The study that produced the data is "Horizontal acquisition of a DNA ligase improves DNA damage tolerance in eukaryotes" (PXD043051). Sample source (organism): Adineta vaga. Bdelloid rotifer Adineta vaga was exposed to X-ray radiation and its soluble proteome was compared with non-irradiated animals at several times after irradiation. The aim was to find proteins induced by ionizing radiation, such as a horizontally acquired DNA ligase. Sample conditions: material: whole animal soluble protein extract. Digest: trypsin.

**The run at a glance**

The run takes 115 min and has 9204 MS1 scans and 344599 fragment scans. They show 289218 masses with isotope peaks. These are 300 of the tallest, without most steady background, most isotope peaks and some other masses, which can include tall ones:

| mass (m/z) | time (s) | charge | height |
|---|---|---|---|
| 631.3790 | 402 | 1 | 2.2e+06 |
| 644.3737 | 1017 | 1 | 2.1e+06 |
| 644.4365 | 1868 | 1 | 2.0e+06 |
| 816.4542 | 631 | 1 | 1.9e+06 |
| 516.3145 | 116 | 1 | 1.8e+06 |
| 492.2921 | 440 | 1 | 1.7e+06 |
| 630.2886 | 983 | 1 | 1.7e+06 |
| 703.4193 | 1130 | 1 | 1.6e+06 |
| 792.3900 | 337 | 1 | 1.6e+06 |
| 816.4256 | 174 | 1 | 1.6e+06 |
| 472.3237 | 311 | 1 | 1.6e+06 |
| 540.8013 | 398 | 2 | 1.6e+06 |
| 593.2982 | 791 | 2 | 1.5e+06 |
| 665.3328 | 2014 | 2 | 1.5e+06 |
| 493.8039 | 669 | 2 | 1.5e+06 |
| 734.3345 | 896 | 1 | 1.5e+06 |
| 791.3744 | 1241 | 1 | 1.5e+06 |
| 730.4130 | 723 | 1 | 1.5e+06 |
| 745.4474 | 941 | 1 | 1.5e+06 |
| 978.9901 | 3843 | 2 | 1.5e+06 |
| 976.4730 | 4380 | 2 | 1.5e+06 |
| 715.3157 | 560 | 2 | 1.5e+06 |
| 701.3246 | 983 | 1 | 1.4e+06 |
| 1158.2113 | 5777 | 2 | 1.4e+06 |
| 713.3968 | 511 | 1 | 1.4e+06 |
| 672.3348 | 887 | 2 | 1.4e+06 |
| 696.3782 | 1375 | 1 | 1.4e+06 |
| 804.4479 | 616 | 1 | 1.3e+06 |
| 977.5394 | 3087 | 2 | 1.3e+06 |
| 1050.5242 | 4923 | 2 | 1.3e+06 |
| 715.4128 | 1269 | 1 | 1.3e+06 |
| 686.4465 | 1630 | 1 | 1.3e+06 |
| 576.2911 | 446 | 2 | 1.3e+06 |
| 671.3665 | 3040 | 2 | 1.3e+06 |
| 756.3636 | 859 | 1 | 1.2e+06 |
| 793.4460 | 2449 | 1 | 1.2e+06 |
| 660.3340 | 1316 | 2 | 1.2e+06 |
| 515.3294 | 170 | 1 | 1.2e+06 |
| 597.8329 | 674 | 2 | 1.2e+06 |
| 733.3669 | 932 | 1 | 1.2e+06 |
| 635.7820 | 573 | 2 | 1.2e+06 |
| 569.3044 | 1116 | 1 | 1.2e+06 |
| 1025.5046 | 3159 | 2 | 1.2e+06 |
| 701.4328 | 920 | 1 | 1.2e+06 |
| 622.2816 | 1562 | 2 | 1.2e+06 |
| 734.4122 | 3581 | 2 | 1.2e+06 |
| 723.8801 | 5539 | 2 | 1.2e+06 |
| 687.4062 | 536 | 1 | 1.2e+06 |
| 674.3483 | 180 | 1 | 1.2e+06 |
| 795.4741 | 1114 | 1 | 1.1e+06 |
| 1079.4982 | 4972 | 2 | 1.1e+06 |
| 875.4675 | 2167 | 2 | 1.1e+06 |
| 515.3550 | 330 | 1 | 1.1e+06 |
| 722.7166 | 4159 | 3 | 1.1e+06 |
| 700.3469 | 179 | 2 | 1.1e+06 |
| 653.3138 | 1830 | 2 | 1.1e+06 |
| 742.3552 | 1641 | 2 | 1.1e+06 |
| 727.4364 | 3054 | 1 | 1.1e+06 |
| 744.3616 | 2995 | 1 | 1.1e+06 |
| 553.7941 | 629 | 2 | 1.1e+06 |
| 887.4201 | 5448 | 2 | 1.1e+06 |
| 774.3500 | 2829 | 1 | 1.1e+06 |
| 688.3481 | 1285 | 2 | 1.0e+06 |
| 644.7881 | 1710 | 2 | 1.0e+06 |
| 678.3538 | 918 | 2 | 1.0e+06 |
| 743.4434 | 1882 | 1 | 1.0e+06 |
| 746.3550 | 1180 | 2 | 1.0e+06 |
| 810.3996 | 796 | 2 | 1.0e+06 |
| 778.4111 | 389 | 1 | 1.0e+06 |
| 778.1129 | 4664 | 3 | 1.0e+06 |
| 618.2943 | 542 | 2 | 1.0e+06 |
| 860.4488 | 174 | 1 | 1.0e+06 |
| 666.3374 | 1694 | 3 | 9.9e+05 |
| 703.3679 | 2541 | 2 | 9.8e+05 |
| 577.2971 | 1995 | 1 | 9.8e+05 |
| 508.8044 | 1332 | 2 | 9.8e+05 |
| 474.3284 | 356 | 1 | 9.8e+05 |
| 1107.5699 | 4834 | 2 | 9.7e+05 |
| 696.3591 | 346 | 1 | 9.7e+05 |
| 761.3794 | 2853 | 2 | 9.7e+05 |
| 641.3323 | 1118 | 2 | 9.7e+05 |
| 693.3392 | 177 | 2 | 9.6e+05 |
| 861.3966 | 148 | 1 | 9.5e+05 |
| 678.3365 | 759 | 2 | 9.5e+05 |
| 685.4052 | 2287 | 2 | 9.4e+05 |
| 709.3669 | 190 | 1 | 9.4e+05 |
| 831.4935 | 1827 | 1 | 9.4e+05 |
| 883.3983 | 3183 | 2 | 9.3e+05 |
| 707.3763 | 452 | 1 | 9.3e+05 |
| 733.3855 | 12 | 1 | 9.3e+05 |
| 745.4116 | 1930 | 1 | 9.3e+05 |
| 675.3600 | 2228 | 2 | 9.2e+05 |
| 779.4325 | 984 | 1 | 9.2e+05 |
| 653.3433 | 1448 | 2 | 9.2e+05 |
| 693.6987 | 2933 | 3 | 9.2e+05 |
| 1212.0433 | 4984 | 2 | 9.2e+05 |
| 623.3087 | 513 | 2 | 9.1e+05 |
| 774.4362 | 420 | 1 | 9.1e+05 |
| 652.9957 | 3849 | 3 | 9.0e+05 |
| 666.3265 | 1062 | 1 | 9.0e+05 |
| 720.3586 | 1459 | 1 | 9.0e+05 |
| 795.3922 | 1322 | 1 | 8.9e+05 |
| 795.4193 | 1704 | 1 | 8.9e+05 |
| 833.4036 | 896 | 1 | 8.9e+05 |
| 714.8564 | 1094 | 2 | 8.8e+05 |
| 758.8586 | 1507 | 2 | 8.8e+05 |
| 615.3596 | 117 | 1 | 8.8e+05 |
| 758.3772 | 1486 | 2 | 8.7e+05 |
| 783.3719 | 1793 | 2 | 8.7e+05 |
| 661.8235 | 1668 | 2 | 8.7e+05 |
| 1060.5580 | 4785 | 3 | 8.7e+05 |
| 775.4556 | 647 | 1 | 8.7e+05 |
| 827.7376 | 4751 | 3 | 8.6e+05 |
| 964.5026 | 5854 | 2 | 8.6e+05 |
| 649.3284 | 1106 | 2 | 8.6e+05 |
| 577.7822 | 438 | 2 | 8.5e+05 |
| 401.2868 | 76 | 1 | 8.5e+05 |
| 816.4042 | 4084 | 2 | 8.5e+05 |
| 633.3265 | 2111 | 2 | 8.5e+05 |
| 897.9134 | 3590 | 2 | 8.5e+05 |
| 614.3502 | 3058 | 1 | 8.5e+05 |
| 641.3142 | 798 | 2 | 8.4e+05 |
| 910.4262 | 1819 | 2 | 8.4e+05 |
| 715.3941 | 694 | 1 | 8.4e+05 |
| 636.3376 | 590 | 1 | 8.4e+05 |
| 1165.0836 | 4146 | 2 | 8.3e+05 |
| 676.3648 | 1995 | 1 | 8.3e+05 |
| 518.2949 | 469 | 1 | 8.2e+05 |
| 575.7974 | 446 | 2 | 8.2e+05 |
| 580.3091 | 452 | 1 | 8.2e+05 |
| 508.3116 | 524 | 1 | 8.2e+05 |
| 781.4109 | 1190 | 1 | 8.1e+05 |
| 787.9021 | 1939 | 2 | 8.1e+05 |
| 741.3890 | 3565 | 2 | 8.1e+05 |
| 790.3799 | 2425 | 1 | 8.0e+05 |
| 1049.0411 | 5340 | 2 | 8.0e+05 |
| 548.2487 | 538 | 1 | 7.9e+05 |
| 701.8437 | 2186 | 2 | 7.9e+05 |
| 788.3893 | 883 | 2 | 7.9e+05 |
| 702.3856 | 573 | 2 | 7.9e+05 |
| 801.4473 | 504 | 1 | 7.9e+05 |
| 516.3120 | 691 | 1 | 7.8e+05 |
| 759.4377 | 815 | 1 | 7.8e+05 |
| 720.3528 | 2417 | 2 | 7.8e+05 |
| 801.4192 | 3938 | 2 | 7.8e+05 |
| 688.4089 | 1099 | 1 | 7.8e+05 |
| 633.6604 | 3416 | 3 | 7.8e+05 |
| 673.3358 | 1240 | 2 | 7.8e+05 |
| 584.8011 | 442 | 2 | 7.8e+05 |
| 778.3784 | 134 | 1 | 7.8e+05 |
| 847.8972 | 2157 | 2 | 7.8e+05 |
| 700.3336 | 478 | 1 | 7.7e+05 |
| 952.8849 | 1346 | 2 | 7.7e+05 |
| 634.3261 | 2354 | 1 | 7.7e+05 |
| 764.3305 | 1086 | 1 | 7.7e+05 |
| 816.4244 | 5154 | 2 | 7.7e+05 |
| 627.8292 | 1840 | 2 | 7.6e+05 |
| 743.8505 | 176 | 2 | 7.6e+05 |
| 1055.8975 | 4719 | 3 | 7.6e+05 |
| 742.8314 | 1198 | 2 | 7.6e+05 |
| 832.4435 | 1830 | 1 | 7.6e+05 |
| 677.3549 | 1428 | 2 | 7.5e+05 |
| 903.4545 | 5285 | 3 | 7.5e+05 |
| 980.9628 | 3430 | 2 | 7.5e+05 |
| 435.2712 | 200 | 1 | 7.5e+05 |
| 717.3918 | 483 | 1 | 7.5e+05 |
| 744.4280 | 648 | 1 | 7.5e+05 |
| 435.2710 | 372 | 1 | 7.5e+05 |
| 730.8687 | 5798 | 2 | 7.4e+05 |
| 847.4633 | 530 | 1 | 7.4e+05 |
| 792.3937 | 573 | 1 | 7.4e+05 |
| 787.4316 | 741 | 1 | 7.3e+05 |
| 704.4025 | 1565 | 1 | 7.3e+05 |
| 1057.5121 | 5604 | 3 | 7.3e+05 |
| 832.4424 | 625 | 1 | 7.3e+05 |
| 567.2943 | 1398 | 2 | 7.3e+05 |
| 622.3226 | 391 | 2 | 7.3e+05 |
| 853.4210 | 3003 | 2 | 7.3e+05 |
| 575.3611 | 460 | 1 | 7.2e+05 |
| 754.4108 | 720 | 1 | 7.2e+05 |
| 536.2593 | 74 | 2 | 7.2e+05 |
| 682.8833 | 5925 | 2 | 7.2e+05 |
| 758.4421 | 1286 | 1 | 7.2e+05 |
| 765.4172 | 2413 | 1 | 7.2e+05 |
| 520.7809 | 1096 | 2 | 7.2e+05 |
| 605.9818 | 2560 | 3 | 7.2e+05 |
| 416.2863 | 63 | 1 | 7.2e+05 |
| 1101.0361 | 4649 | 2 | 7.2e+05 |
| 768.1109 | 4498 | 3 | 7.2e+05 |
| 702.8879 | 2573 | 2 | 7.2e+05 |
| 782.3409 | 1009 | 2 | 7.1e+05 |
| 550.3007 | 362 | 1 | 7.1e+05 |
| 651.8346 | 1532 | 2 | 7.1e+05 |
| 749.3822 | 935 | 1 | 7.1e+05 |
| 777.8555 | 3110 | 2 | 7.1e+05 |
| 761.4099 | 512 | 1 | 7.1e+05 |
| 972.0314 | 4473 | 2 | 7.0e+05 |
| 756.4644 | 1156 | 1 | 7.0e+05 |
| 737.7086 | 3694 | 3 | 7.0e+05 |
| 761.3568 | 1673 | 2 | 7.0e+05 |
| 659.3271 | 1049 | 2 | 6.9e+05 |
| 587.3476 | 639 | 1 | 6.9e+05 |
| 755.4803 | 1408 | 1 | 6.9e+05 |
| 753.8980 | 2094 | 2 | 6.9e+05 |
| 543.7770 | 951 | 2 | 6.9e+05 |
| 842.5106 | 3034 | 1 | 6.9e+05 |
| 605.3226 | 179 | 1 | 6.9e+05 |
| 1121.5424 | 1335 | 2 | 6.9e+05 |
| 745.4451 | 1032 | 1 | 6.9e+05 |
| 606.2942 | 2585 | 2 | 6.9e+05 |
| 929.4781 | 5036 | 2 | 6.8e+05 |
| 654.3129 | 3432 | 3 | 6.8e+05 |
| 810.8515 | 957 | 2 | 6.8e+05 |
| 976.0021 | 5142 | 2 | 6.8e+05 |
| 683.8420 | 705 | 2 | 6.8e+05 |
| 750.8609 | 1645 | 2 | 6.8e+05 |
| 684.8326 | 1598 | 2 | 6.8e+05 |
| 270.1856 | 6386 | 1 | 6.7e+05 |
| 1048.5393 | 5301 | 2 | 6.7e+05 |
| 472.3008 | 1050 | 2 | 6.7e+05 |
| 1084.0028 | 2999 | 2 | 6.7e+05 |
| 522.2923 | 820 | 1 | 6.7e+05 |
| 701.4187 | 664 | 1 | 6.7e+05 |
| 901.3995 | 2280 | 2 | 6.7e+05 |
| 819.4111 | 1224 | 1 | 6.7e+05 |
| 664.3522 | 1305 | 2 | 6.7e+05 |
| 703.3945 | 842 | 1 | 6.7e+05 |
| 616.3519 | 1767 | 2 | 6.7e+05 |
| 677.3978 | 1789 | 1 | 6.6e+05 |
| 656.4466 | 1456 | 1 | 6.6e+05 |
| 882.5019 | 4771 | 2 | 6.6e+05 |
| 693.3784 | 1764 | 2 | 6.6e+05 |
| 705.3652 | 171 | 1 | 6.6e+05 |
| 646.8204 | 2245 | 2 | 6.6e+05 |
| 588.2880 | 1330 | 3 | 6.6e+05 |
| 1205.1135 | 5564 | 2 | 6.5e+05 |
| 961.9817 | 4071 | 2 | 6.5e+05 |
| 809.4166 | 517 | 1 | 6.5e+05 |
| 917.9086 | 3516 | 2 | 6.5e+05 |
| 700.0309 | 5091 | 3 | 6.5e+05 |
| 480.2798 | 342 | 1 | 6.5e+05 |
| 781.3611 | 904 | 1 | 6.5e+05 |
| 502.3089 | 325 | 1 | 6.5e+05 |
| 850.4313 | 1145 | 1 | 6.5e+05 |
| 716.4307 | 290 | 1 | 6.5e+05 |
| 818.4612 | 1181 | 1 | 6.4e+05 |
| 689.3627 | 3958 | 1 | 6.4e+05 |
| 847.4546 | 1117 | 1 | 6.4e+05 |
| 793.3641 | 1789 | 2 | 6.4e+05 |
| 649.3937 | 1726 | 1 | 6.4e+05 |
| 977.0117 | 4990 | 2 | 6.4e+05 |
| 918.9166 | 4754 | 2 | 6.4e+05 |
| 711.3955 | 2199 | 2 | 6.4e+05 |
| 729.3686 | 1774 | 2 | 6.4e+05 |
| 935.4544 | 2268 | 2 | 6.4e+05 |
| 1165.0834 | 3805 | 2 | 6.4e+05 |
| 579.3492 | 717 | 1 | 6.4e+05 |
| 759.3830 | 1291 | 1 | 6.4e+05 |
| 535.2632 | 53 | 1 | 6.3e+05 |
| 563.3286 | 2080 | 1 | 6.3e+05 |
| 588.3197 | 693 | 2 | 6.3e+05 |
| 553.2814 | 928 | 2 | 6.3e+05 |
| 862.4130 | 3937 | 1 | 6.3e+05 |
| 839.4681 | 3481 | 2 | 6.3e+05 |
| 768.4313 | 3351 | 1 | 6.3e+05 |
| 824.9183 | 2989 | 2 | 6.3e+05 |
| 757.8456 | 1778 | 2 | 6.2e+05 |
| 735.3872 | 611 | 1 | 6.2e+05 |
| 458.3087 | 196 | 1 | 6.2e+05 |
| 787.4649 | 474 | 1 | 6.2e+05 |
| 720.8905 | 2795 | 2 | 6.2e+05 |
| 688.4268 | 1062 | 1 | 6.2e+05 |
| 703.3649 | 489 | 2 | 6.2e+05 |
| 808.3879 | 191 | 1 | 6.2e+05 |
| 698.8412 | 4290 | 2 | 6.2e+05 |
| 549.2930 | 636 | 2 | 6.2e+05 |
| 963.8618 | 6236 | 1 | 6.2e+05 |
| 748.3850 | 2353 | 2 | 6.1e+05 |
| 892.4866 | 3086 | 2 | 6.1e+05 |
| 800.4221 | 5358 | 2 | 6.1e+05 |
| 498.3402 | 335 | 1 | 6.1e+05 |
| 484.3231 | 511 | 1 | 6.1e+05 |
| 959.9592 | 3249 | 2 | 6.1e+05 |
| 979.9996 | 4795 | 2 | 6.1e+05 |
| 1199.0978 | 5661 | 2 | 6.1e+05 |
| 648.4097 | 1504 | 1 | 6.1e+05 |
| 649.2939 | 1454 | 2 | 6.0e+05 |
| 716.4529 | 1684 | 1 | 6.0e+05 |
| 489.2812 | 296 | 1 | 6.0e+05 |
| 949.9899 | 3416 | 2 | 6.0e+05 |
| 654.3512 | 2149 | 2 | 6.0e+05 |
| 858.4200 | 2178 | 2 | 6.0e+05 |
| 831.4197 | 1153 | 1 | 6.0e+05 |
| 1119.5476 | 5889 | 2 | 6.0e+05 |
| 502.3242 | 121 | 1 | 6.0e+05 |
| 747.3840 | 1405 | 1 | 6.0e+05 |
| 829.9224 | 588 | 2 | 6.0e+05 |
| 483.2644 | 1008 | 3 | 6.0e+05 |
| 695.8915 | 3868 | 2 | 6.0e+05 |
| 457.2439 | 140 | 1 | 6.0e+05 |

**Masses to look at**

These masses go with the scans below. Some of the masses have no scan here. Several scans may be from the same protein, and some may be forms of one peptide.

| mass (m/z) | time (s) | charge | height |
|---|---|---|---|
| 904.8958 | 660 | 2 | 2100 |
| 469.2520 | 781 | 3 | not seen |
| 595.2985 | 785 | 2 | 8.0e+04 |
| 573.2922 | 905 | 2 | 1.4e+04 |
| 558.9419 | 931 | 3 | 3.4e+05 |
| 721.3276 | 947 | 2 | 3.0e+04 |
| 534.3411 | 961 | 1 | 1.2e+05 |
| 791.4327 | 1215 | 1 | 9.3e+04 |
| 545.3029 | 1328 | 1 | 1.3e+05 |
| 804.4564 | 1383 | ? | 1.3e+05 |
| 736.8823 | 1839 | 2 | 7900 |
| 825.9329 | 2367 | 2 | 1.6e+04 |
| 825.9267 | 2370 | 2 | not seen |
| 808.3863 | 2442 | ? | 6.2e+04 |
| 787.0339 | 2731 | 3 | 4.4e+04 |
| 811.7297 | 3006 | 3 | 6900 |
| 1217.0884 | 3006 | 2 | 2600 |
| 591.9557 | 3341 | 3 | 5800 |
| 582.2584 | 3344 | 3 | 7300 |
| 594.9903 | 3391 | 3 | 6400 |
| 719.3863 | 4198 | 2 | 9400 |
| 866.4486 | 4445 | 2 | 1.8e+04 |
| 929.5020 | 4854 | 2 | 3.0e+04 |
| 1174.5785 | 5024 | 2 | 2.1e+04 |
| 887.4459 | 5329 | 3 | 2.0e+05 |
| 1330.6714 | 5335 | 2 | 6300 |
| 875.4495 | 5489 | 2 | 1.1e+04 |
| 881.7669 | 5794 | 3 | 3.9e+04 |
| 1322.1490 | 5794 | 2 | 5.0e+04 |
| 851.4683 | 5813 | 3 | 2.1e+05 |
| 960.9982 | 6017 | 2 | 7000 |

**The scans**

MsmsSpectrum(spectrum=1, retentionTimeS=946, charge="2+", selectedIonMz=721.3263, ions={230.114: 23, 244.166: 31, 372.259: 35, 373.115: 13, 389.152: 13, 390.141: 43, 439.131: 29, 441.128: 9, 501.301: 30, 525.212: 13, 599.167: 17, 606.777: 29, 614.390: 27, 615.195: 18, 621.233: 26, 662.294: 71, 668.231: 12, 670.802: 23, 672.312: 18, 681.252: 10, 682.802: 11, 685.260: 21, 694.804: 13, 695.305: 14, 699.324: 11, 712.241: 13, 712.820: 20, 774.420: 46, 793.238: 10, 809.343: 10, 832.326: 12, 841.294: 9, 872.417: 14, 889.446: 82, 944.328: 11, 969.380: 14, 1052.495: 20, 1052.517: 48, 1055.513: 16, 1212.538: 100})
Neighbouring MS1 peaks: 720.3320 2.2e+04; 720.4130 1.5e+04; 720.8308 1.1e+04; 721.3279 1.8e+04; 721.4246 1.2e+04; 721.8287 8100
Call: TQC[+57.0215]YDC[+57.0215]IEKPK
How sure: 99%
Close rivals: -
Marked peaks:
230.114,b2
244.166,y2
372.259,y3
373.115,b3-NH3
389.152,internal DC[+57.0215]I
390.141,b3
439.131,internal C[+57.0215]YD
501.301,y4
606.777,y9²⁺
614.390,y5
662.294,y10-NH3²⁺
668.231,b5
670.802,y10²⁺
712.820,prec-NH3²⁺
774.420,y6
872.417,y7-NH3
889.446,y7
1052.517,y8
1212.538,y9

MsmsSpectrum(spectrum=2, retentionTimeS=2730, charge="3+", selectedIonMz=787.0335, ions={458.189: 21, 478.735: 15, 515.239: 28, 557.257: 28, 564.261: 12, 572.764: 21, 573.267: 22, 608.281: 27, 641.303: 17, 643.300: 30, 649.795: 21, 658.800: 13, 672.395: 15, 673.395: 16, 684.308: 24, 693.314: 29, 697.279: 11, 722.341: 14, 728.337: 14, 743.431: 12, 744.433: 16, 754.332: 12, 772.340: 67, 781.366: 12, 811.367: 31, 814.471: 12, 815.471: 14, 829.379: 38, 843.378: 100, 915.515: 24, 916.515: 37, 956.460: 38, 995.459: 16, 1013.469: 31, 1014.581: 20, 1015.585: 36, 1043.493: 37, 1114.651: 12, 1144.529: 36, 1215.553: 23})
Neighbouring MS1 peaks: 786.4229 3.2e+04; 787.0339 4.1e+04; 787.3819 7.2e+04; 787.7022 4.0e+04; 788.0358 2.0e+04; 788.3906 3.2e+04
Call: no reliable match

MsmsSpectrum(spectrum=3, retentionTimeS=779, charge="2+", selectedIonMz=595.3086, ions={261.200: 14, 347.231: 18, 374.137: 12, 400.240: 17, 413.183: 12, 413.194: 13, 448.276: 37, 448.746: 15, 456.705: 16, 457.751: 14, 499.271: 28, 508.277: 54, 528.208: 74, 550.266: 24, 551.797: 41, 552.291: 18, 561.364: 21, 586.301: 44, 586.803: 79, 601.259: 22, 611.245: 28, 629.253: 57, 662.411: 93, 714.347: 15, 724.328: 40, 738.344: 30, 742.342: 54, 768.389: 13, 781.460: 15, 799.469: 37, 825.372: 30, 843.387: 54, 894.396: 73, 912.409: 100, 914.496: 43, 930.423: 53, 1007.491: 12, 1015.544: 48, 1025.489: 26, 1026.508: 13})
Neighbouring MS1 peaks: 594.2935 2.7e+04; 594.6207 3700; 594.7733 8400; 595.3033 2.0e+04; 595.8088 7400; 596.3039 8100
Call: SSTDHTLTSLK
How sure: 99%
Close rivals: -
Marked peaks:
347.231,y3
400.240,y7²⁺
413.194,b8-H2O²⁺
448.276,y4
448.746,y8-H2O²⁺
456.705,b9-H2O²⁺
457.751,y8²⁺
499.271,y9-H2O²⁺
508.277,y9²⁺
528.208,b5
551.797,y10²⁺
561.364,y5
586.301,prec-H2O²⁺
586.803,prec-NH3²⁺
601.259,a6
611.245,b6-H2O
629.253,b6
662.411,y6
714.347,a7
724.328,b7-H2O
742.342,b7
781.460,y7-H2O
799.469,y7
825.372,b8-H2O
843.387,b8
912.409,b9-H2O
914.496,y8
930.423,b9
1015.544,y9
1025.489,b10-H2O

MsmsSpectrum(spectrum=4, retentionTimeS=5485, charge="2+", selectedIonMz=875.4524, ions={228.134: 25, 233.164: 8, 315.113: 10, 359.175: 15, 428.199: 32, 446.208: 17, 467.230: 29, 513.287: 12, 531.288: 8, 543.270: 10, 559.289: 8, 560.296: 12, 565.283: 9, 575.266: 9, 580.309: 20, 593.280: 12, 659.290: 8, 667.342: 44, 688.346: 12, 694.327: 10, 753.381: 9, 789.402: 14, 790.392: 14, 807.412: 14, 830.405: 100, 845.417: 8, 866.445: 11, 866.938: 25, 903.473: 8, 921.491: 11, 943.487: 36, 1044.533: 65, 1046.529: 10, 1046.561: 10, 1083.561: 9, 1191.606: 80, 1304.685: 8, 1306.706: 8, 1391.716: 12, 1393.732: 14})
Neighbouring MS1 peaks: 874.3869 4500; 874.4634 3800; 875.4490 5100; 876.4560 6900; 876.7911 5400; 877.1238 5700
Call: INMSLFTLYSLYER
How sure: 99%
Close rivals: -
Marked peaks:
228.134,b2
359.175,b3
428.199,b4-H2O
446.208,b4
467.230,y3
559.289,b5
580.309,y4
667.342,y5
688.346,b6-H2O
753.381,y12-NH3²⁺
789.402,b7-H2O
790.392,b7-NH3
807.412,b7
830.405,y6
866.445,prec-H2O²⁺
866.938,prec-NH3²⁺
903.473,b8-NH3
943.487,y7
1044.533,y8
1083.561,b9
1191.606,y9
1304.685,y10
1391.716,y11

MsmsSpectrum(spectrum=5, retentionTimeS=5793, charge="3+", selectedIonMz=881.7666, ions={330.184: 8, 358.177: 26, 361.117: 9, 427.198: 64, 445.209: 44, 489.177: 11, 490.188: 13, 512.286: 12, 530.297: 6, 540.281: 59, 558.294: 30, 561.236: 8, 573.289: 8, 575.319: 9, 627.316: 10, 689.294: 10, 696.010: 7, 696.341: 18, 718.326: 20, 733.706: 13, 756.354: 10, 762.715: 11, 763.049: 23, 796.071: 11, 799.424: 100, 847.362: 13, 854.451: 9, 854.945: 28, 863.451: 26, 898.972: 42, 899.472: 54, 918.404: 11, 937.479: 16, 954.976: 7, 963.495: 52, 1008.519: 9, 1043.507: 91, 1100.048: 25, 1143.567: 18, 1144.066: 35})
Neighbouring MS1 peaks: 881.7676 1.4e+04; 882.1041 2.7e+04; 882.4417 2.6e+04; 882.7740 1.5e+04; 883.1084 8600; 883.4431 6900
Call: [-17.0265]-QFISLC[+57.0215]DAQPELLHAPELEFFR
How sure: 90%
Close rivals: -
Marked peaks:
573.289,y9²⁺
799.424,y13²⁺
847.362,b7
854.451,y14-H2O²⁺
854.945,y14-NH3²⁺
863.451,y14²⁺
898.972,y15²⁺
899.472,y15²⁺ 13C
918.404,b8
937.479,y7
1008.519,y8

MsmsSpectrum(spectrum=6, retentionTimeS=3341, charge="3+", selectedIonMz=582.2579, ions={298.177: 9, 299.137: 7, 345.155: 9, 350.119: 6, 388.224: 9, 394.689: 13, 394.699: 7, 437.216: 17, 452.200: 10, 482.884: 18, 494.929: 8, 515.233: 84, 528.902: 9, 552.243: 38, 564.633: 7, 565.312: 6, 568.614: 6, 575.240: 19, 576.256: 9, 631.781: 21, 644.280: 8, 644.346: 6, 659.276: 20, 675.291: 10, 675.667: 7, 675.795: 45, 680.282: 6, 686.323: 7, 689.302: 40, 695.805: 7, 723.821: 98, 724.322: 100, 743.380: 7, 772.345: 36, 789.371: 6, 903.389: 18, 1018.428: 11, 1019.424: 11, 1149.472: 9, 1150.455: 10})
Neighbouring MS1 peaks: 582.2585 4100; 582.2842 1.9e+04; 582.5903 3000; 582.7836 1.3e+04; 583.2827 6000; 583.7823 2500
Call: SGGPPSLMDDVHDFDR
How sure: 99%
Close rivals: -
Marked peaks:
298.177,internal PSL
299.137,b4
345.155,y5²⁺
394.689,y6²⁺
437.216,y3
452.200,y7²⁺
515.233,y13³⁺
552.243,y4
575.240,y9²⁺
576.256,prec-H2O³⁺
631.781,y10²⁺
659.276,internal PSLMDD
675.291,y11²⁺
689.302,y5
723.821,y12²⁺
724.322,y12²⁺ 13C
772.345,y13²⁺
903.389,y7
1018.428,y8
1019.424,y8 13C
1149.472,y9

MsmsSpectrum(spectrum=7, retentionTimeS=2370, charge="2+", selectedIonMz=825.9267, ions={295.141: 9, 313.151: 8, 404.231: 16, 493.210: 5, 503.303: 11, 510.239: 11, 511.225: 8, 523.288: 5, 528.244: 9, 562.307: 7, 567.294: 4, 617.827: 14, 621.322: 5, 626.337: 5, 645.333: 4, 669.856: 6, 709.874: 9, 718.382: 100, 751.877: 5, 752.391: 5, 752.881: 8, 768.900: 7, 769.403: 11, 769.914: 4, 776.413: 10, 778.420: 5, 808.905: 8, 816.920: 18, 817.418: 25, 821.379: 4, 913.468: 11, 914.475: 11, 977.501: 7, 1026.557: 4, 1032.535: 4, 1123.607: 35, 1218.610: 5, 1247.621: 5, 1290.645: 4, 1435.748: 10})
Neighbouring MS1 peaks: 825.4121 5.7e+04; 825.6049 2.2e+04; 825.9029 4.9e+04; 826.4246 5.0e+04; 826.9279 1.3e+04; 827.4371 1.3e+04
Call: NTPSQPIHC[+57.0215]IVWAK
How sure: 99%
Close rivals: -
Marked peaks:
295.141,b3-H2O
313.151,b3
404.231,y3
503.303,y4
510.239,b5-H2O
523.288,internal PSQPI
528.244,b5
562.307,y9²⁺
617.827,y10-NH3²⁺
621.322,internal PIHC[+57.0215]I
626.337,y10²⁺
669.856,y11²⁺
709.874,y12-NH3²⁺
718.382,y12²⁺
752.881,b13²⁺
768.900,y13²⁺
769.403,y13²⁺ 13C
776.413,y6
816.920,prec-H2O²⁺
817.418,prec-NH3²⁺
913.468,y7
914.475,y7 13C
1026.557,y8
1123.607,y9
1247.621,b11
1435.748,y12

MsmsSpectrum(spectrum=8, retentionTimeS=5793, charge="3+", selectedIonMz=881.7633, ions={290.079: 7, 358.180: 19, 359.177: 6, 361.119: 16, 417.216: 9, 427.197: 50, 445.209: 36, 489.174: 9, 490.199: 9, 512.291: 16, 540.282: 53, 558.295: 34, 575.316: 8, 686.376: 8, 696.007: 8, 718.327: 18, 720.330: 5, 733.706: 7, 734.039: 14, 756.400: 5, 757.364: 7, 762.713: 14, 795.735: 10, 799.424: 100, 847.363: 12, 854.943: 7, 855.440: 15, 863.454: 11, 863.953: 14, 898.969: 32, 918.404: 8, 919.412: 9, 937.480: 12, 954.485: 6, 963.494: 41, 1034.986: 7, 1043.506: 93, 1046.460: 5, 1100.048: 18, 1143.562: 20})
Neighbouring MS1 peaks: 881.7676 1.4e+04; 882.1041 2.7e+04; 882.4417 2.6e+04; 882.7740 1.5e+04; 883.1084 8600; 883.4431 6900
The same precursor as scan 5 and at about the same time. Shared peaks include that scan's b7, b8, y7, y13²⁺, y14²⁺ and y15²⁺.
Call: [-17.0265]-QFISLC[+57.0215]DAQPELLHAPELEFFR
How sure: 60%
Close rivals: -
Marked peaks:
686.376,y11²⁺
795.735,y20³⁺
799.424,y13²⁺
847.363,b7
854.943,y14-NH3²⁺
863.454,y14²⁺
863.953,y14²⁺ 13C
898.969,y15²⁺
918.404,b8
919.412,b8 13C
937.480,y7
1046.460,b9

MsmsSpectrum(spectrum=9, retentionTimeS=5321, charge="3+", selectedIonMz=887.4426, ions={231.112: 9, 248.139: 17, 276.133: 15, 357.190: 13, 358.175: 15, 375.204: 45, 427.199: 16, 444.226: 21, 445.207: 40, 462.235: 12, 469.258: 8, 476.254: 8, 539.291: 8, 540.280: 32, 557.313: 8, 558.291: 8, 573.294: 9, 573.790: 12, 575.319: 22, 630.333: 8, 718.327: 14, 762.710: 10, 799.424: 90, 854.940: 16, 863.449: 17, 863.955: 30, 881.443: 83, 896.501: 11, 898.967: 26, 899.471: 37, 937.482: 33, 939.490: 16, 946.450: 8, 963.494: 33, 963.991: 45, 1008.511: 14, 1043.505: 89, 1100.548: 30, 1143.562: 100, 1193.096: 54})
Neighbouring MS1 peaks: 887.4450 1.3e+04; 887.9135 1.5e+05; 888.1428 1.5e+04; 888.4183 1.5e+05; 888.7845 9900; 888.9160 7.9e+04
Relative to scan 5, the neutral mass is about 17.03 Da heavier. Shared peaks include scan 5's y7, y8, y9²⁺, y13²⁺, y14²⁺ and y15²⁺.
Call: QFISLC[+57.0215]DAQPELLHAPELEFFR
How sure: 90%
Close rivals: -
Marked peaks:
248.139,a2
276.133,b2
469.258,y3
476.254,b4
573.294,y9²⁺
573.790,y9²⁺ 13C
799.424,y13²⁺
854.940,y14-NH3²⁺
863.449,y14²⁺
863.955,y14²⁺ 13C
881.443,prec-H2O³⁺
898.967,y15²⁺
899.471,y15²⁺ 13C
937.482,y7
1008.511,y8
1193.096,y20²⁺

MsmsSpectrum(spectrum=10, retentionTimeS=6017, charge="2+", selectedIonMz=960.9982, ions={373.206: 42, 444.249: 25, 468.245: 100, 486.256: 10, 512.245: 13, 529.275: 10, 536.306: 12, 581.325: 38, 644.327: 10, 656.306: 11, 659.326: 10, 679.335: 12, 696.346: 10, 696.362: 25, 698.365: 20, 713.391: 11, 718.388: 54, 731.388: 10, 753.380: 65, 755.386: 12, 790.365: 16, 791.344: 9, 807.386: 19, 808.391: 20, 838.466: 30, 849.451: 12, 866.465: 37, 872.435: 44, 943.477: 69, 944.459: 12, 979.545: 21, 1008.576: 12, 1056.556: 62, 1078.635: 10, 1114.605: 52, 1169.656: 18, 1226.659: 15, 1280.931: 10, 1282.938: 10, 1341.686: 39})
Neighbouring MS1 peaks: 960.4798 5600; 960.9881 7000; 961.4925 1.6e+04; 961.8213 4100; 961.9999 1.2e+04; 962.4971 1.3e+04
Call: unassigned

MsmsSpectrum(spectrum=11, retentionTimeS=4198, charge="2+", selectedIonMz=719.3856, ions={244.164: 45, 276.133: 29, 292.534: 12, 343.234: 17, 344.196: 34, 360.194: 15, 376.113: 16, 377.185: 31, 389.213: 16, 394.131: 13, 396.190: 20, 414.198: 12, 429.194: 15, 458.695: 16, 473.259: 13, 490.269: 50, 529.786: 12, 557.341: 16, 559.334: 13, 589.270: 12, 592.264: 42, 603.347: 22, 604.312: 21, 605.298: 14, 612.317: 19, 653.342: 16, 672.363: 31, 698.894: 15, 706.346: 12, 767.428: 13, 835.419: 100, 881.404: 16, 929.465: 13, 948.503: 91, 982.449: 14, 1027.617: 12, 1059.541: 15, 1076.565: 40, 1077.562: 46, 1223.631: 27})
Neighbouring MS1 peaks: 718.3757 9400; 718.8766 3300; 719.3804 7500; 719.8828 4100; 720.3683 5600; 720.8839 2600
Call: ITFQLYDDVVPK
How sure: 99%
Close rivals: -
Marked peaks:
244.164,y2
276.133,internal FQ
343.234,y3
344.196,b3-H2O
377.185,internal TFQ
429.194,internal DDVV
490.269,b4
529.786,y9-H2O²⁺
603.347,b5
612.317,y10²⁺
672.363,y6
835.419,y7
948.503,y8
1059.541,y9-NH3
1076.565,y9
1077.562,y9 13C
1223.631,y10

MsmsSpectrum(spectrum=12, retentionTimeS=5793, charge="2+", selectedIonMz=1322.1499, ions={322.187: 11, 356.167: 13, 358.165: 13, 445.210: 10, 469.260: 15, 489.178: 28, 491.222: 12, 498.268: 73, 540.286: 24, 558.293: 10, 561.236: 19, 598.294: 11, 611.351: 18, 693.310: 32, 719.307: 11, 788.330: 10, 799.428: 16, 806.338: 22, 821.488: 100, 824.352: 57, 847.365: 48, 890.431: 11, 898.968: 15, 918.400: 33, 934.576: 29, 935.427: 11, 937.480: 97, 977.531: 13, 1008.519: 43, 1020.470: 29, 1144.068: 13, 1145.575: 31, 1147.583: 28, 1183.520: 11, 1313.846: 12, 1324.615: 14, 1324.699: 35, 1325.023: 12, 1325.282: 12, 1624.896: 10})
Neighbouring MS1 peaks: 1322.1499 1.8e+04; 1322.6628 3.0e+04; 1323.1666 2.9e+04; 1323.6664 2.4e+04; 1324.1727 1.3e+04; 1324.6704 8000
The same neutral mass as scan 5, in a different charge state and at about the same time. Recurring here: scan 5's b7, b8, y7, y8, y13²⁺ and y15²⁺.
Call: [-17.0265]-QFISLC[+57.0215]DAQPELLHAPELEFFR
How sure: 90%
Close rivals: -
Marked peaks:
322.187,y2
469.260,y3
598.294,y4
799.428,y13²⁺
847.365,b7
898.968,y15²⁺
918.400,b8
937.480,y7
1008.519,y8
1145.575,y9

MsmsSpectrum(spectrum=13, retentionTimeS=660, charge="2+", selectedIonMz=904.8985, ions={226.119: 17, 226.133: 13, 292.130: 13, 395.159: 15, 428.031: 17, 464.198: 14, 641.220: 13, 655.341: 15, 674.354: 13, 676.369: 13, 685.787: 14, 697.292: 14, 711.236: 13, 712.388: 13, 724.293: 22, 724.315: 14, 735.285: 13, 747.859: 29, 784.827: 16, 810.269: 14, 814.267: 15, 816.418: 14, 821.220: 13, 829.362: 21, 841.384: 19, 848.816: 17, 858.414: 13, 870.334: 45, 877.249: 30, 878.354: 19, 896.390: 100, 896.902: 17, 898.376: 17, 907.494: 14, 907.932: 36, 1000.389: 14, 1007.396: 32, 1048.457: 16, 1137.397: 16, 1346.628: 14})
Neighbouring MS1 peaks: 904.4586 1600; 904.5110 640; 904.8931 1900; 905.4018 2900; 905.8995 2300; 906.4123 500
Call: NKSETLEHQYDEC[+57.0215]R
How sure: 60%
Close rivals: -
Marked peaks:
226.119,b2-NH3
464.198,y3
655.341,b6-H2O
870.334,y6
896.390,prec-NH3²⁺
1007.396,y7

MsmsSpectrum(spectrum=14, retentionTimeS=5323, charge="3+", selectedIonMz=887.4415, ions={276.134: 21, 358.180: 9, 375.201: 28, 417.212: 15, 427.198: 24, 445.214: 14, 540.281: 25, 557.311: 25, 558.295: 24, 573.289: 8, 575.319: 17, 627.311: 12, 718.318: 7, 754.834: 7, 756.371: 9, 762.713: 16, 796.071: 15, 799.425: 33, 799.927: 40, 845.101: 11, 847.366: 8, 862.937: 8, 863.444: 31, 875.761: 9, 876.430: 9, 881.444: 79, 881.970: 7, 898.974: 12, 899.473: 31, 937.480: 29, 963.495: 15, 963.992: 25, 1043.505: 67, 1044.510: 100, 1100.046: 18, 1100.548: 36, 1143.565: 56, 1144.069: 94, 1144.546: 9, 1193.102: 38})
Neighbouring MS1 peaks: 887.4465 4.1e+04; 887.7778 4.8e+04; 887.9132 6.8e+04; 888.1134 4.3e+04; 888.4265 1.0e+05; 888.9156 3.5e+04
The same precursor as scan 9 and at about the same time. Shared peaks include scan 9's b2, y7, y9²⁺, y13²⁺, y14²⁺, y15²⁺ and y20²⁺.
Call: QFISLC[+57.0215]DAQPELLHAPELEFFR
How sure: 90%
Close rivals: -
Marked peaks:
276.134,b2
573.289,y9²⁺
799.425,y13²⁺
799.927,y13²⁺ 13C
847.366,b7-NH3
863.444,y14²⁺
881.444,prec-H2O³⁺
898.974,y15²⁺
937.480,y7
1193.102,y20²⁺

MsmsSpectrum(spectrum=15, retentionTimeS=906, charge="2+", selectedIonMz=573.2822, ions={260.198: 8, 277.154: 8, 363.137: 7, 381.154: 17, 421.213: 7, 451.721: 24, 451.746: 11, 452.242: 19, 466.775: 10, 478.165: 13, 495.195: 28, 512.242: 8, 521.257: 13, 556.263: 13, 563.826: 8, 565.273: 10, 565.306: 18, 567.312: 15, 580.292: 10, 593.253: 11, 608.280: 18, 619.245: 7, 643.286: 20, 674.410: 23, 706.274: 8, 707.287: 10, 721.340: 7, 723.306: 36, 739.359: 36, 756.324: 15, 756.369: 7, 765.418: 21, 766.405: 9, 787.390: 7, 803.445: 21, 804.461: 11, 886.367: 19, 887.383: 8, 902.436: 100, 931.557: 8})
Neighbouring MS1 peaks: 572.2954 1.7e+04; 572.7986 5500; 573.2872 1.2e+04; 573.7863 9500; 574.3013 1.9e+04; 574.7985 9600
Call: NEHNIDYIK
How sure: 99%
Close rivals: -
Marked peaks:
260.198,y2
363.137,b3-H2O
381.154,b3
451.746,y7²⁺
478.165,b4-NH3
495.195,b4
521.257,y4-NH3
608.280,b5
706.274,b6-NH3
723.306,b6
765.418,y6
886.367,b7

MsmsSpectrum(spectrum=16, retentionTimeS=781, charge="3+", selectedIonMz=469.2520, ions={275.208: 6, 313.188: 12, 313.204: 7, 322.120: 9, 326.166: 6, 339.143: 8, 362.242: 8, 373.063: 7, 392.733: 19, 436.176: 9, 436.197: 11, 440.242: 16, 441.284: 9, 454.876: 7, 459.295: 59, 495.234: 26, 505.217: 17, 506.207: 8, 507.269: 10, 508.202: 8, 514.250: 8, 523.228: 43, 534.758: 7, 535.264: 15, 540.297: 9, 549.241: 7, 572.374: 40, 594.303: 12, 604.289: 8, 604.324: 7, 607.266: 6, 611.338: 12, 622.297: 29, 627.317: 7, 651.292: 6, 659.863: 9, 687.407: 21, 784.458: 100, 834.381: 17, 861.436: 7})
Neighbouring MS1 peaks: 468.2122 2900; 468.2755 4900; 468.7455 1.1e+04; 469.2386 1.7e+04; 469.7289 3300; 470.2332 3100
Call: AP[+15.9949]NSHVPDLPSKK
How sure: 60%
Close rivals: -
Marked peaks:
275.208,y2
313.188,internal PSK
339.143,internal NSH
362.242,y3
392.733,y7²⁺
441.284,y4-H2O
459.295,y4
495.234,a5
505.217,b5-H2O
506.207,b5-NH3
514.250,b10-NH3²⁺
523.228,b5
572.374,y5
594.303,a6
604.289,b6-H2O
611.338,y11²⁺
622.297,b6
687.407,y6
784.458,y7
834.381,b8

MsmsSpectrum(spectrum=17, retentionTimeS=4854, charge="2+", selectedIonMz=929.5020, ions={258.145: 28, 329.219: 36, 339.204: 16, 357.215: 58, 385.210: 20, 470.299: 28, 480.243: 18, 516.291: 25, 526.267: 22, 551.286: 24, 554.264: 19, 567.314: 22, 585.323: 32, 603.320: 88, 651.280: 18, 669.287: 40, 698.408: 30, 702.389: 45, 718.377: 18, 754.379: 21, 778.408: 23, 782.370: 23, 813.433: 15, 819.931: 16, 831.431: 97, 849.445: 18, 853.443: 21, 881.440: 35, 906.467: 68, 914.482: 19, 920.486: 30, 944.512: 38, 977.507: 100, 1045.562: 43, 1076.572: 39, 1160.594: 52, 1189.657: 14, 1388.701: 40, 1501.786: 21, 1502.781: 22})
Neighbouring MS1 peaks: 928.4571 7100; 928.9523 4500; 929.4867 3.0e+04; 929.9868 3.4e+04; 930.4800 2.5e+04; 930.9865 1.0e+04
Call: SIGVIDLDTIEVSNLNR
How sure: 99%
Close rivals: -
Marked peaks:
258.145,b3
329.219,a4
339.204,b4-H2O
357.215,b4
385.210,internal GVID
470.299,b5
516.291,y4
567.314,b6-H2O
585.323,b6
603.320,y5
698.408,b7
702.389,y6
813.433,b8
831.431,y7
914.482,b9
920.486,prec-H2O²⁺
944.512,y8
1045.562,y9
1160.594,y10
1388.701,y12
1501.786,y13
1502.781,y13 13C
Another precursor seems to contribute: YGLGYDLVAGANIAGFEK (2+), giving y4 480.243, y5 551.286, b5 554.264, b6 669.287, y7 778.408, b7 782.370, y8 849.445, b8 881.440, y9 906.467, y10 977.507, y11 1076.572, y12 1189.657

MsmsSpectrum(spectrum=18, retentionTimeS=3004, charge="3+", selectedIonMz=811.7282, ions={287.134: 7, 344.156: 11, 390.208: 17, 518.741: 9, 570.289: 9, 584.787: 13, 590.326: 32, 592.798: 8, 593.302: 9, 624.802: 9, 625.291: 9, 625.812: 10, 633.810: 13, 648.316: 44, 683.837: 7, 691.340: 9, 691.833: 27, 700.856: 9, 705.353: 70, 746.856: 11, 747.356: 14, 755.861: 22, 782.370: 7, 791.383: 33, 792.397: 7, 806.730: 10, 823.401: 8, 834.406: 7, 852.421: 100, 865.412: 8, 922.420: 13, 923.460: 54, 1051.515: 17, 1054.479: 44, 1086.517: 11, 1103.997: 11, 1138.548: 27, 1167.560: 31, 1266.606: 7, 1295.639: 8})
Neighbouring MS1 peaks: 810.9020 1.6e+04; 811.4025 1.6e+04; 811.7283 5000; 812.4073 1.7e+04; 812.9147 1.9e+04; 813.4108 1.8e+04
Call: ILQDHTDSSGIQSQAFDSLQSR
How sure: 99%
Close rivals: -
Marked peaks:
287.134,internal SQA
344.156,internal QSQ
390.208,y3
518.741,b10-H2O²⁺
590.326,y5
624.802,y11-H2O²⁺
625.291,y11-NH3²⁺
633.810,y11²⁺
648.316,b12²⁺
691.340,b6-NH3
691.833,b13²⁺
705.353,y6
746.856,b14-H2O²⁺
747.356,b14-NH3²⁺
755.861,b14²⁺
782.370,b15-H2O²⁺
791.383,b15²⁺
823.401,b7
834.406,y7-H2O
852.421,y7
922.420,b17²⁺
923.460,y8
1051.515,y9
1054.479,b10
1086.517,b20²⁺
1103.997,y20²⁺
1138.548,y10
1167.560,b11
1266.606,y11
1295.639,b12

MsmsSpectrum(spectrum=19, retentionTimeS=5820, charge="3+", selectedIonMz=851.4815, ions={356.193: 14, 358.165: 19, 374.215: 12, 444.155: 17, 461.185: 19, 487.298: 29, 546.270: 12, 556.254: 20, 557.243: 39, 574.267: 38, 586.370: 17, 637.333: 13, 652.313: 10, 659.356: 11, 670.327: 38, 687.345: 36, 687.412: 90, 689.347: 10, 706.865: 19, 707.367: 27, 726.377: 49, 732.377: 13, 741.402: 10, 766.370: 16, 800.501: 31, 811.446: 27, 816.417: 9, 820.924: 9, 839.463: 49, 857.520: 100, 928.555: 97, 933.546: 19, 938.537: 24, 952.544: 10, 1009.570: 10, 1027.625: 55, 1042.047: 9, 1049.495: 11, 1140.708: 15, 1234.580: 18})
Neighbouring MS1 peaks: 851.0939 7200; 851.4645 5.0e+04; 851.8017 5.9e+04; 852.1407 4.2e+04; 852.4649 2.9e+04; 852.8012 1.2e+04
Call: SMAGNIIPAVATTNAIVAGITVLQAR
How sure: 90%
Close rivals: -
Marked peaks:
356.193,internal AGNI
374.215,y3
444.155,b5-NH3
461.185,b5
487.298,y4
546.270,a6
556.254,b6-H2O
557.243,b6-NH3
574.267,b6
586.370,y5
659.356,a7
670.327,b7-NH3
687.345,b7
687.412,y6
800.501,y7
857.520,y8
928.555,y9
933.546,y19²⁺
1027.625,y10
1140.708,y11

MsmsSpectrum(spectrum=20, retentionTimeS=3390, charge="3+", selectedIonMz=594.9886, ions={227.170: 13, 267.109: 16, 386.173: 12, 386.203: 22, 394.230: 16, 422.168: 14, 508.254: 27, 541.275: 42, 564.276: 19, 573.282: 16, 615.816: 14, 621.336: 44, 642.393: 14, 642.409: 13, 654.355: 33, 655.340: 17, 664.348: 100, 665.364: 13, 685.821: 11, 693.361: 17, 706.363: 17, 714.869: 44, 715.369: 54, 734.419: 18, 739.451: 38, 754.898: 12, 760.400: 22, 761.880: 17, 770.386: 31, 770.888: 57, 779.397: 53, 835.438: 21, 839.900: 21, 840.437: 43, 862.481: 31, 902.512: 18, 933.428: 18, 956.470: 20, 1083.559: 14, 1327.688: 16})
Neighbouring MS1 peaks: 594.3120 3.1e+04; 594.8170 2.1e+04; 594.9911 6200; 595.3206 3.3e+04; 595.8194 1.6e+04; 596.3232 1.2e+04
Call: LLQTPFKDWLHEQK
How sure: 99%
Close rivals: -
Marked peaks:
267.109,internal HE
386.203,y3-H2O
508.254,internal LHEQ
541.275,y4
615.816,y9²⁺
654.355,y5
655.340,y10-H2O²⁺
664.348,y10²⁺
706.363,y11-NH3²⁺
714.869,y11²⁺
715.369,y11²⁺ 13C
754.898,b12²⁺
770.386,y12-NH3²⁺
835.438,y13²⁺
840.437,y6
1083.559,y8
1327.688,y10

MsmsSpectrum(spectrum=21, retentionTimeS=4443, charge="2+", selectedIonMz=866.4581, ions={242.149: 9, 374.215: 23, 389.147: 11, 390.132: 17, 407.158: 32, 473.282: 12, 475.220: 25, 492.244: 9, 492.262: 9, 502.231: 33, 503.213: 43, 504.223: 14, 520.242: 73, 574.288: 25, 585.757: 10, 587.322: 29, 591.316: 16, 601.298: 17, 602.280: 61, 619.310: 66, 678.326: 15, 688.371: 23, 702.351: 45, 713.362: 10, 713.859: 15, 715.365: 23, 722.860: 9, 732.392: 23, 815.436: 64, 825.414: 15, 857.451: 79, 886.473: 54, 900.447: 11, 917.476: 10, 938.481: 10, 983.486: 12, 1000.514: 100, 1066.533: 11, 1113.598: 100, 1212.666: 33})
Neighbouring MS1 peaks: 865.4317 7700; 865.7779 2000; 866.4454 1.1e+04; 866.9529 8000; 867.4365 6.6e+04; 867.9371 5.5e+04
Call: QYDLVINALDNVQAR
How sure: 99%
Close rivals: -
Marked peaks:
374.215,y3
389.147,b3-H2O
390.132,b3-NH3
407.158,b3
473.282,y4
492.244,y9-NH3²⁺
502.231,b4-H2O
503.213,b4-NH3
520.242,b4
587.322,y5
591.316,a5
601.298,b5-H2O
602.280,b5-NH3
619.310,b5
702.351,y6
715.365,b6-NH3
732.392,b6
815.436,y7
857.451,prec-H2O²⁺
886.473,y8
900.447,b8-NH3
917.476,b8
983.486,y9-NH3
1000.514,y9
1113.598,y10
1212.666,y11

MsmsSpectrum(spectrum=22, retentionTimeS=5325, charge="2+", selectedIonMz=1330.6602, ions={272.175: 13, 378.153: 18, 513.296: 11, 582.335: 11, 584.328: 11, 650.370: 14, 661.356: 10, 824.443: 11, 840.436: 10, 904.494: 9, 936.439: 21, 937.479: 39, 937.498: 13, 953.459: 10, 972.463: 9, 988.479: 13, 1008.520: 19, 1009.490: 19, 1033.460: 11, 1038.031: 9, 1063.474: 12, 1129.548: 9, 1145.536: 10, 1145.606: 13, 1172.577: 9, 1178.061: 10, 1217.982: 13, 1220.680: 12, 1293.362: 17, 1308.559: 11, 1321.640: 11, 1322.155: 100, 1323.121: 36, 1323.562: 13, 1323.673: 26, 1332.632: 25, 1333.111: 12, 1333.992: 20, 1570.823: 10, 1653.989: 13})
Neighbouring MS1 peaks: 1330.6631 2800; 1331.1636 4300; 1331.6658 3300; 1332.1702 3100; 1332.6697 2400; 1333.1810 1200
Call: QFISLC[+57.0215]DAQPELLHAPELEFFR
How sure: 60%
Close rivals: -
Marked peaks:
840.436,y6
937.479,y7
1008.520,y8
1063.474,b9
1321.640,prec-H2O²⁺
1322.155,prec-NH3²⁺

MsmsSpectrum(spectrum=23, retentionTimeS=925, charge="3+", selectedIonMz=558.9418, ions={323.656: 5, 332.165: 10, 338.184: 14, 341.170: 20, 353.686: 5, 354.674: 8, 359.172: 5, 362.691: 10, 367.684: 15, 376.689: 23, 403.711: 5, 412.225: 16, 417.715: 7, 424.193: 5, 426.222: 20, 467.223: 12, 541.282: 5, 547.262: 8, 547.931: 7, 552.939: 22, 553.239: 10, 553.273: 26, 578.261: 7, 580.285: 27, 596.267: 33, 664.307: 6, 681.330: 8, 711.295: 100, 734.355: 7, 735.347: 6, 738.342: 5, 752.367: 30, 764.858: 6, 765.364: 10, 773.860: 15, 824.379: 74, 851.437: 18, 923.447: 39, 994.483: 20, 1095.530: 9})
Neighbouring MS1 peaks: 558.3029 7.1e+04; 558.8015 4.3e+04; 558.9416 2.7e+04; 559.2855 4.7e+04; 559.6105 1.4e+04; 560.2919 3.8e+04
Call: unidentified

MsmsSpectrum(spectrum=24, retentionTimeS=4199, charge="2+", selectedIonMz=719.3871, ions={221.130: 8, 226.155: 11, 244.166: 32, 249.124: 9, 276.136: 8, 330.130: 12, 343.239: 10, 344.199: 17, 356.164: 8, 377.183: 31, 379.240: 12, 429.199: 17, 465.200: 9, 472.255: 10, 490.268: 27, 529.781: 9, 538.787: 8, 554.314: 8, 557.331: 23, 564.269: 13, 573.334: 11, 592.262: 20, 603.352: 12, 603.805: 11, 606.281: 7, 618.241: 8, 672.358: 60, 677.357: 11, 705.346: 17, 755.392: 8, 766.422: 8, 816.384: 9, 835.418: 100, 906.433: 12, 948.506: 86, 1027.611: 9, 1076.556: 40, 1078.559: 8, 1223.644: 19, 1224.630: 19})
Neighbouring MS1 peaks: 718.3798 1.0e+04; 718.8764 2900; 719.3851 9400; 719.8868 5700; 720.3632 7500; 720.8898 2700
The same precursor as scan 11 and at about the same time. The peaks in common include that scan's b5, y2, y3, y6, y7, y8, y9 and y10.
Call: ITFQLYDDVVPK
How sure: 99%
Close rivals: -
Marked peaks:
221.130,internal TF-CO
226.155,y2-H2O
244.166,y2
249.124,internal TF
276.136,internal FQ
330.130,internal DDV
343.239,y3
344.199,b3-H2O
377.183,internal TFQ
429.199,internal DDVV
472.255,b4-H2O
490.268,b4
529.781,y9-H2O²⁺
538.787,y9²⁺
557.331,y5
603.352,b5
603.805,y10-NH3²⁺
672.358,y6
766.422,b6
835.418,y7
948.506,y8
1076.556,y9
1223.644,y10

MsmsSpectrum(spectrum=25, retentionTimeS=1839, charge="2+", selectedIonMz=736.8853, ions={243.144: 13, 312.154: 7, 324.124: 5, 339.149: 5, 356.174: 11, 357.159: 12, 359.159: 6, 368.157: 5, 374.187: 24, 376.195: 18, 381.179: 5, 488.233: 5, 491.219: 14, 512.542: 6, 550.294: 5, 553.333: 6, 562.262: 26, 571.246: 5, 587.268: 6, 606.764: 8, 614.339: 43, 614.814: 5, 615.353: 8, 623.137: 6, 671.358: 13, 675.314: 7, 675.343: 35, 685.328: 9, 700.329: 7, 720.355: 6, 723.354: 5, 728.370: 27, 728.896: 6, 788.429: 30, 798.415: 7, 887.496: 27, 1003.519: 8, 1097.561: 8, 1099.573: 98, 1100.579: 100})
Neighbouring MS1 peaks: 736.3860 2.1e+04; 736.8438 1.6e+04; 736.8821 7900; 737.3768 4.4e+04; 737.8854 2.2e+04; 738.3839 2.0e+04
Call: MNKPDVIIADGSGR
How sure: 99%
Close rivals: -
Marked peaks:
243.144,internal NK
312.154,internal PDV
356.174,b3-H2O
357.159,b3-NH3
374.187,b3
376.195,y4
491.219,y5
550.294,y11²⁺
562.262,y6
614.339,y12²⁺
671.358,y13²⁺
675.343,y7
685.328,b6
728.370,prec-NH3²⁺
788.429,y8
798.415,b7
887.496,y9
1097.561,b10
1099.573,y11
1100.579,y11 13C

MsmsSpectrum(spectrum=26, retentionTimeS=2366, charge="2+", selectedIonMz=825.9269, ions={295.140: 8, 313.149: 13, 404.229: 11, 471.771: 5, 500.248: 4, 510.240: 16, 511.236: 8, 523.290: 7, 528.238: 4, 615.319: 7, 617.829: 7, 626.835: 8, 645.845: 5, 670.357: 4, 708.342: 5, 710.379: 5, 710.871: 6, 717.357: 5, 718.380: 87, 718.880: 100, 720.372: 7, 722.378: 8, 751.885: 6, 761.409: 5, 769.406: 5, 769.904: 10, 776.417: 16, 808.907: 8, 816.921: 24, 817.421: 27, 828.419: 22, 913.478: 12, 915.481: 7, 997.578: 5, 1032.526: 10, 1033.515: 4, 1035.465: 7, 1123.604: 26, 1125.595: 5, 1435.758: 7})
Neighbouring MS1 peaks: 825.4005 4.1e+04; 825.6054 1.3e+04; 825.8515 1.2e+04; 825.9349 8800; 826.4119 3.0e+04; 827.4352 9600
Same precursor as scan 7 and at about the same time. The peaks in common include that scan's b3, b5, y3, y6, y7, y9, y12 and y12²⁺.
Call: NTPSQPIHC[+57.0215]IVWAK
How sure: 99%
Close rivals: -
Marked peaks:
295.140,b3-H2O
313.149,b3
404.229,y3
500.248,a5
510.240,b5-H2O
523.290,internal PSQPI
528.238,b5
615.319,b11-H2O²⁺
617.829,y10-NH3²⁺
708.342,b12-H2O²⁺
717.357,b12²⁺
718.380,y12²⁺
718.880,y12²⁺ 13C
720.372,b7-H2O
776.417,y6
816.921,prec-H2O²⁺
817.421,prec-NH3²⁺
913.478,y7
1035.465,b9
1123.604,y9
1435.758,y12

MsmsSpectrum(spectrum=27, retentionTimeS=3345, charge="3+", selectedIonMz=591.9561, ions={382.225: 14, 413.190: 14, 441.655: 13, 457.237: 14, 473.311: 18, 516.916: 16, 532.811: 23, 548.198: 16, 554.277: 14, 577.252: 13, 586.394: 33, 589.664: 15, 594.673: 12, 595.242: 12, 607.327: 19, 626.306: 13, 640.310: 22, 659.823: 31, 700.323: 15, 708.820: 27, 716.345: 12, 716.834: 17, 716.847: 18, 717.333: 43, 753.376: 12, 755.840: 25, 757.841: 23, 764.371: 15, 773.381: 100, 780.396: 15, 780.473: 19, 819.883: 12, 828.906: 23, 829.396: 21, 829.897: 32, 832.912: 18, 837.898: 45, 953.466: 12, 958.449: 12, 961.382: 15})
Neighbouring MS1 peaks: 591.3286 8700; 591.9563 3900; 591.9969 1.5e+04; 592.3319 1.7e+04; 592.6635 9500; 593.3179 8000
Call: no confident match

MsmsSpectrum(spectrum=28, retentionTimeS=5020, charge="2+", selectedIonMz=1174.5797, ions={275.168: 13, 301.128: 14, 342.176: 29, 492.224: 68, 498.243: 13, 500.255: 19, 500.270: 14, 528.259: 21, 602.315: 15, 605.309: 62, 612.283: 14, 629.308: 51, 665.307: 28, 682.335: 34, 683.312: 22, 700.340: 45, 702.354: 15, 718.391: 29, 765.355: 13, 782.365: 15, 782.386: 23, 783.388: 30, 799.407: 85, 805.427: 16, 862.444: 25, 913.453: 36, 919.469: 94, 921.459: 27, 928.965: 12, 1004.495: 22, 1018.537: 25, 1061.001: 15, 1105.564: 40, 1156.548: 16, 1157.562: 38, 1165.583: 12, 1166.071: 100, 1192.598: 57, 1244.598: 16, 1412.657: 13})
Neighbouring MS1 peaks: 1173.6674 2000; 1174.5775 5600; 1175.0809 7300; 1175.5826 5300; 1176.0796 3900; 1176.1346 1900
Call: S[+27.9949]LDWVAVNGWSSVGGSLLGC[+57.0215]QK
How sure: 60%
Close rivals: [+27.9949]-SLDWVAVNGWSSVGGSLLGC[+57.0215]QK 25%
These differ only in where the modification sits.
Marked peaks (first sequence):
275.168,y2
342.176,internal AVNG
492.224,y4
605.309,y5
700.340,b6
718.391,y6
799.407,b7
805.427,y7
862.444,y8
913.453,b8
919.469,y9
1018.537,y10
1105.564,y11
1156.548,b10
1165.583,prec-H2O²⁺
1166.071,prec-NH3²⁺
1192.598,y12
1412.657,b13-NH3

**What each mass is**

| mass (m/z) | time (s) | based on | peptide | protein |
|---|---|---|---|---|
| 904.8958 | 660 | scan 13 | NKSETLEHQYDEC[+57.0215]R (uncertain) | GRIP domain-containing protein (A0A813TYK9), if the peptide is right |
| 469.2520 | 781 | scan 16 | AP[+15.9949]NSHVPDLPSKK (uncertain) | Uncharacterized protein (A0A814FBH7), if the peptide is right |
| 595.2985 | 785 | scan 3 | SSTDHTLTSLK | SUMO-activating enzyme subunit (A0A819V5Q1) |
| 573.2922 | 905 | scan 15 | NEHNIDYIK | GRIP domain-containing protein (A0A813TYK9) |
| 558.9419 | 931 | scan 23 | unassigned | - |
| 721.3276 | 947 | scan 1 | TQC[+57.0215]YDC[+57.0215]IEKPK | SUMO-activating enzyme subunit (A0A819V5Q1) |
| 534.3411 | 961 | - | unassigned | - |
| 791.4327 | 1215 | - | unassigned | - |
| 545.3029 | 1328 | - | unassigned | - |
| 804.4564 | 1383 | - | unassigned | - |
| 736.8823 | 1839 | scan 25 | MNKPDVIIADGSGR | SUMO-activating enzyme subunit (A0A819V5Q1) |
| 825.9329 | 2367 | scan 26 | NTPSQPIHC[+57.0215]IVWAK | SUMO-activating enzyme subunit (A0A819V5Q1) |
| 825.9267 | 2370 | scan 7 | NTPSQPIHC[+57.0215]IVWAK | SUMO-activating enzyme subunit (A0A819V5Q1) |
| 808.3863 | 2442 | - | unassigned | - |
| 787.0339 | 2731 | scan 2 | unassigned | - |
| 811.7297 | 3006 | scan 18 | ILQDHTDSSGIQSQAFDSLQSR | Golgin-84 (A0A813T7P5) |
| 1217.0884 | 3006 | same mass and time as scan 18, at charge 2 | ILQDHTDSSGIQSQAFDSLQSR | Golgin-84 (A0A813T7P5) |
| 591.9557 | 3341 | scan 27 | unassigned | - |
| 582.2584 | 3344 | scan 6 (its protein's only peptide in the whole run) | SGGPPSLMDDVHDFDR | Uncharacterized protein (A0A815D6N6) (rests on one peptide) |
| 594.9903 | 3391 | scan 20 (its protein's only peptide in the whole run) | LLQTPFKDWLHEQK | Vacuole membrane protein 1 (A0A814GN41) (rests on one peptide) |
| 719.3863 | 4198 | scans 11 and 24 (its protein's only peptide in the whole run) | ITFQLYDDVVPK | Peptidyl-prolyl cis-trans isomerase (A0A813TT93) (rests on one peptide) |
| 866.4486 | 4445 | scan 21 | QYDLVINALDNVQAR | SUMO-activating enzyme subunit (A0A819V5Q1) |
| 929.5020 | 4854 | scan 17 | SIGVIDLDTIEVSNLNR | SUMO-activating enzyme subunit (A0A819V5Q1) |
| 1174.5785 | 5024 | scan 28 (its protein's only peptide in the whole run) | S[+27.9949]LDWVAVNGWSSVGGSLLGC[+57.0215]QK (site uncertain) | ATP-dependent 6-phosphofructokinase (A0A814FSE5) (rests on one peptide) |
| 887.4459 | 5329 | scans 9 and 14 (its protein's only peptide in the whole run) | QFISLC[+57.0215]DAQPELLHAPELEFFR | STI1 domain-containing protein (A0A813S5Q1) (rests on one peptide) |
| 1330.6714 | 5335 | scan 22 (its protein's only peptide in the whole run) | QFISLC[+57.0215]DAQPELLHAPELEFFR (uncertain) | STI1 domain-containing protein (A0A813S5Q1), if the peptide is right (rests on one peptide) |
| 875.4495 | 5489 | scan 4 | INMSLFTLYSLYER | SUMO-activating enzyme subunit (A0A819V5Q1) |
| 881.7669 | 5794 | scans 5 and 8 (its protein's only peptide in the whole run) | [-17.0265]-QFISLC[+57.0215]DAQPELLHAPELEFFR | STI1 domain-containing protein (A0A813S5Q1) (rests on one peptide) |
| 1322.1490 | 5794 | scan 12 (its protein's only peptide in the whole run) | [-17.0265]-QFISLC[+57.0215]DAQPELLHAPELEFFR | STI1 domain-containing protein (A0A813S5Q1) (rests on one peptide) |
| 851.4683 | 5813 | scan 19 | SMAGNIIPAVATTNAIVAGITVLQAR | SUMO-activating enzyme subunit (A0A819V5Q1) |
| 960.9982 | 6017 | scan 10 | unassigned | - |

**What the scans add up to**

- Scans 1, 3, 4, 7, 17, 19, 21, 25 and 26: 8 peptides of SUMO-activating enzyme subunit (IZO911_LOCUS18033, A0A819V5Q1, Adineta steineri). These scans cover residues 53-69, 119-133, 167-177, 189-202, 400-425, 434-444, 487-500 and 508-521 of its 747 residues.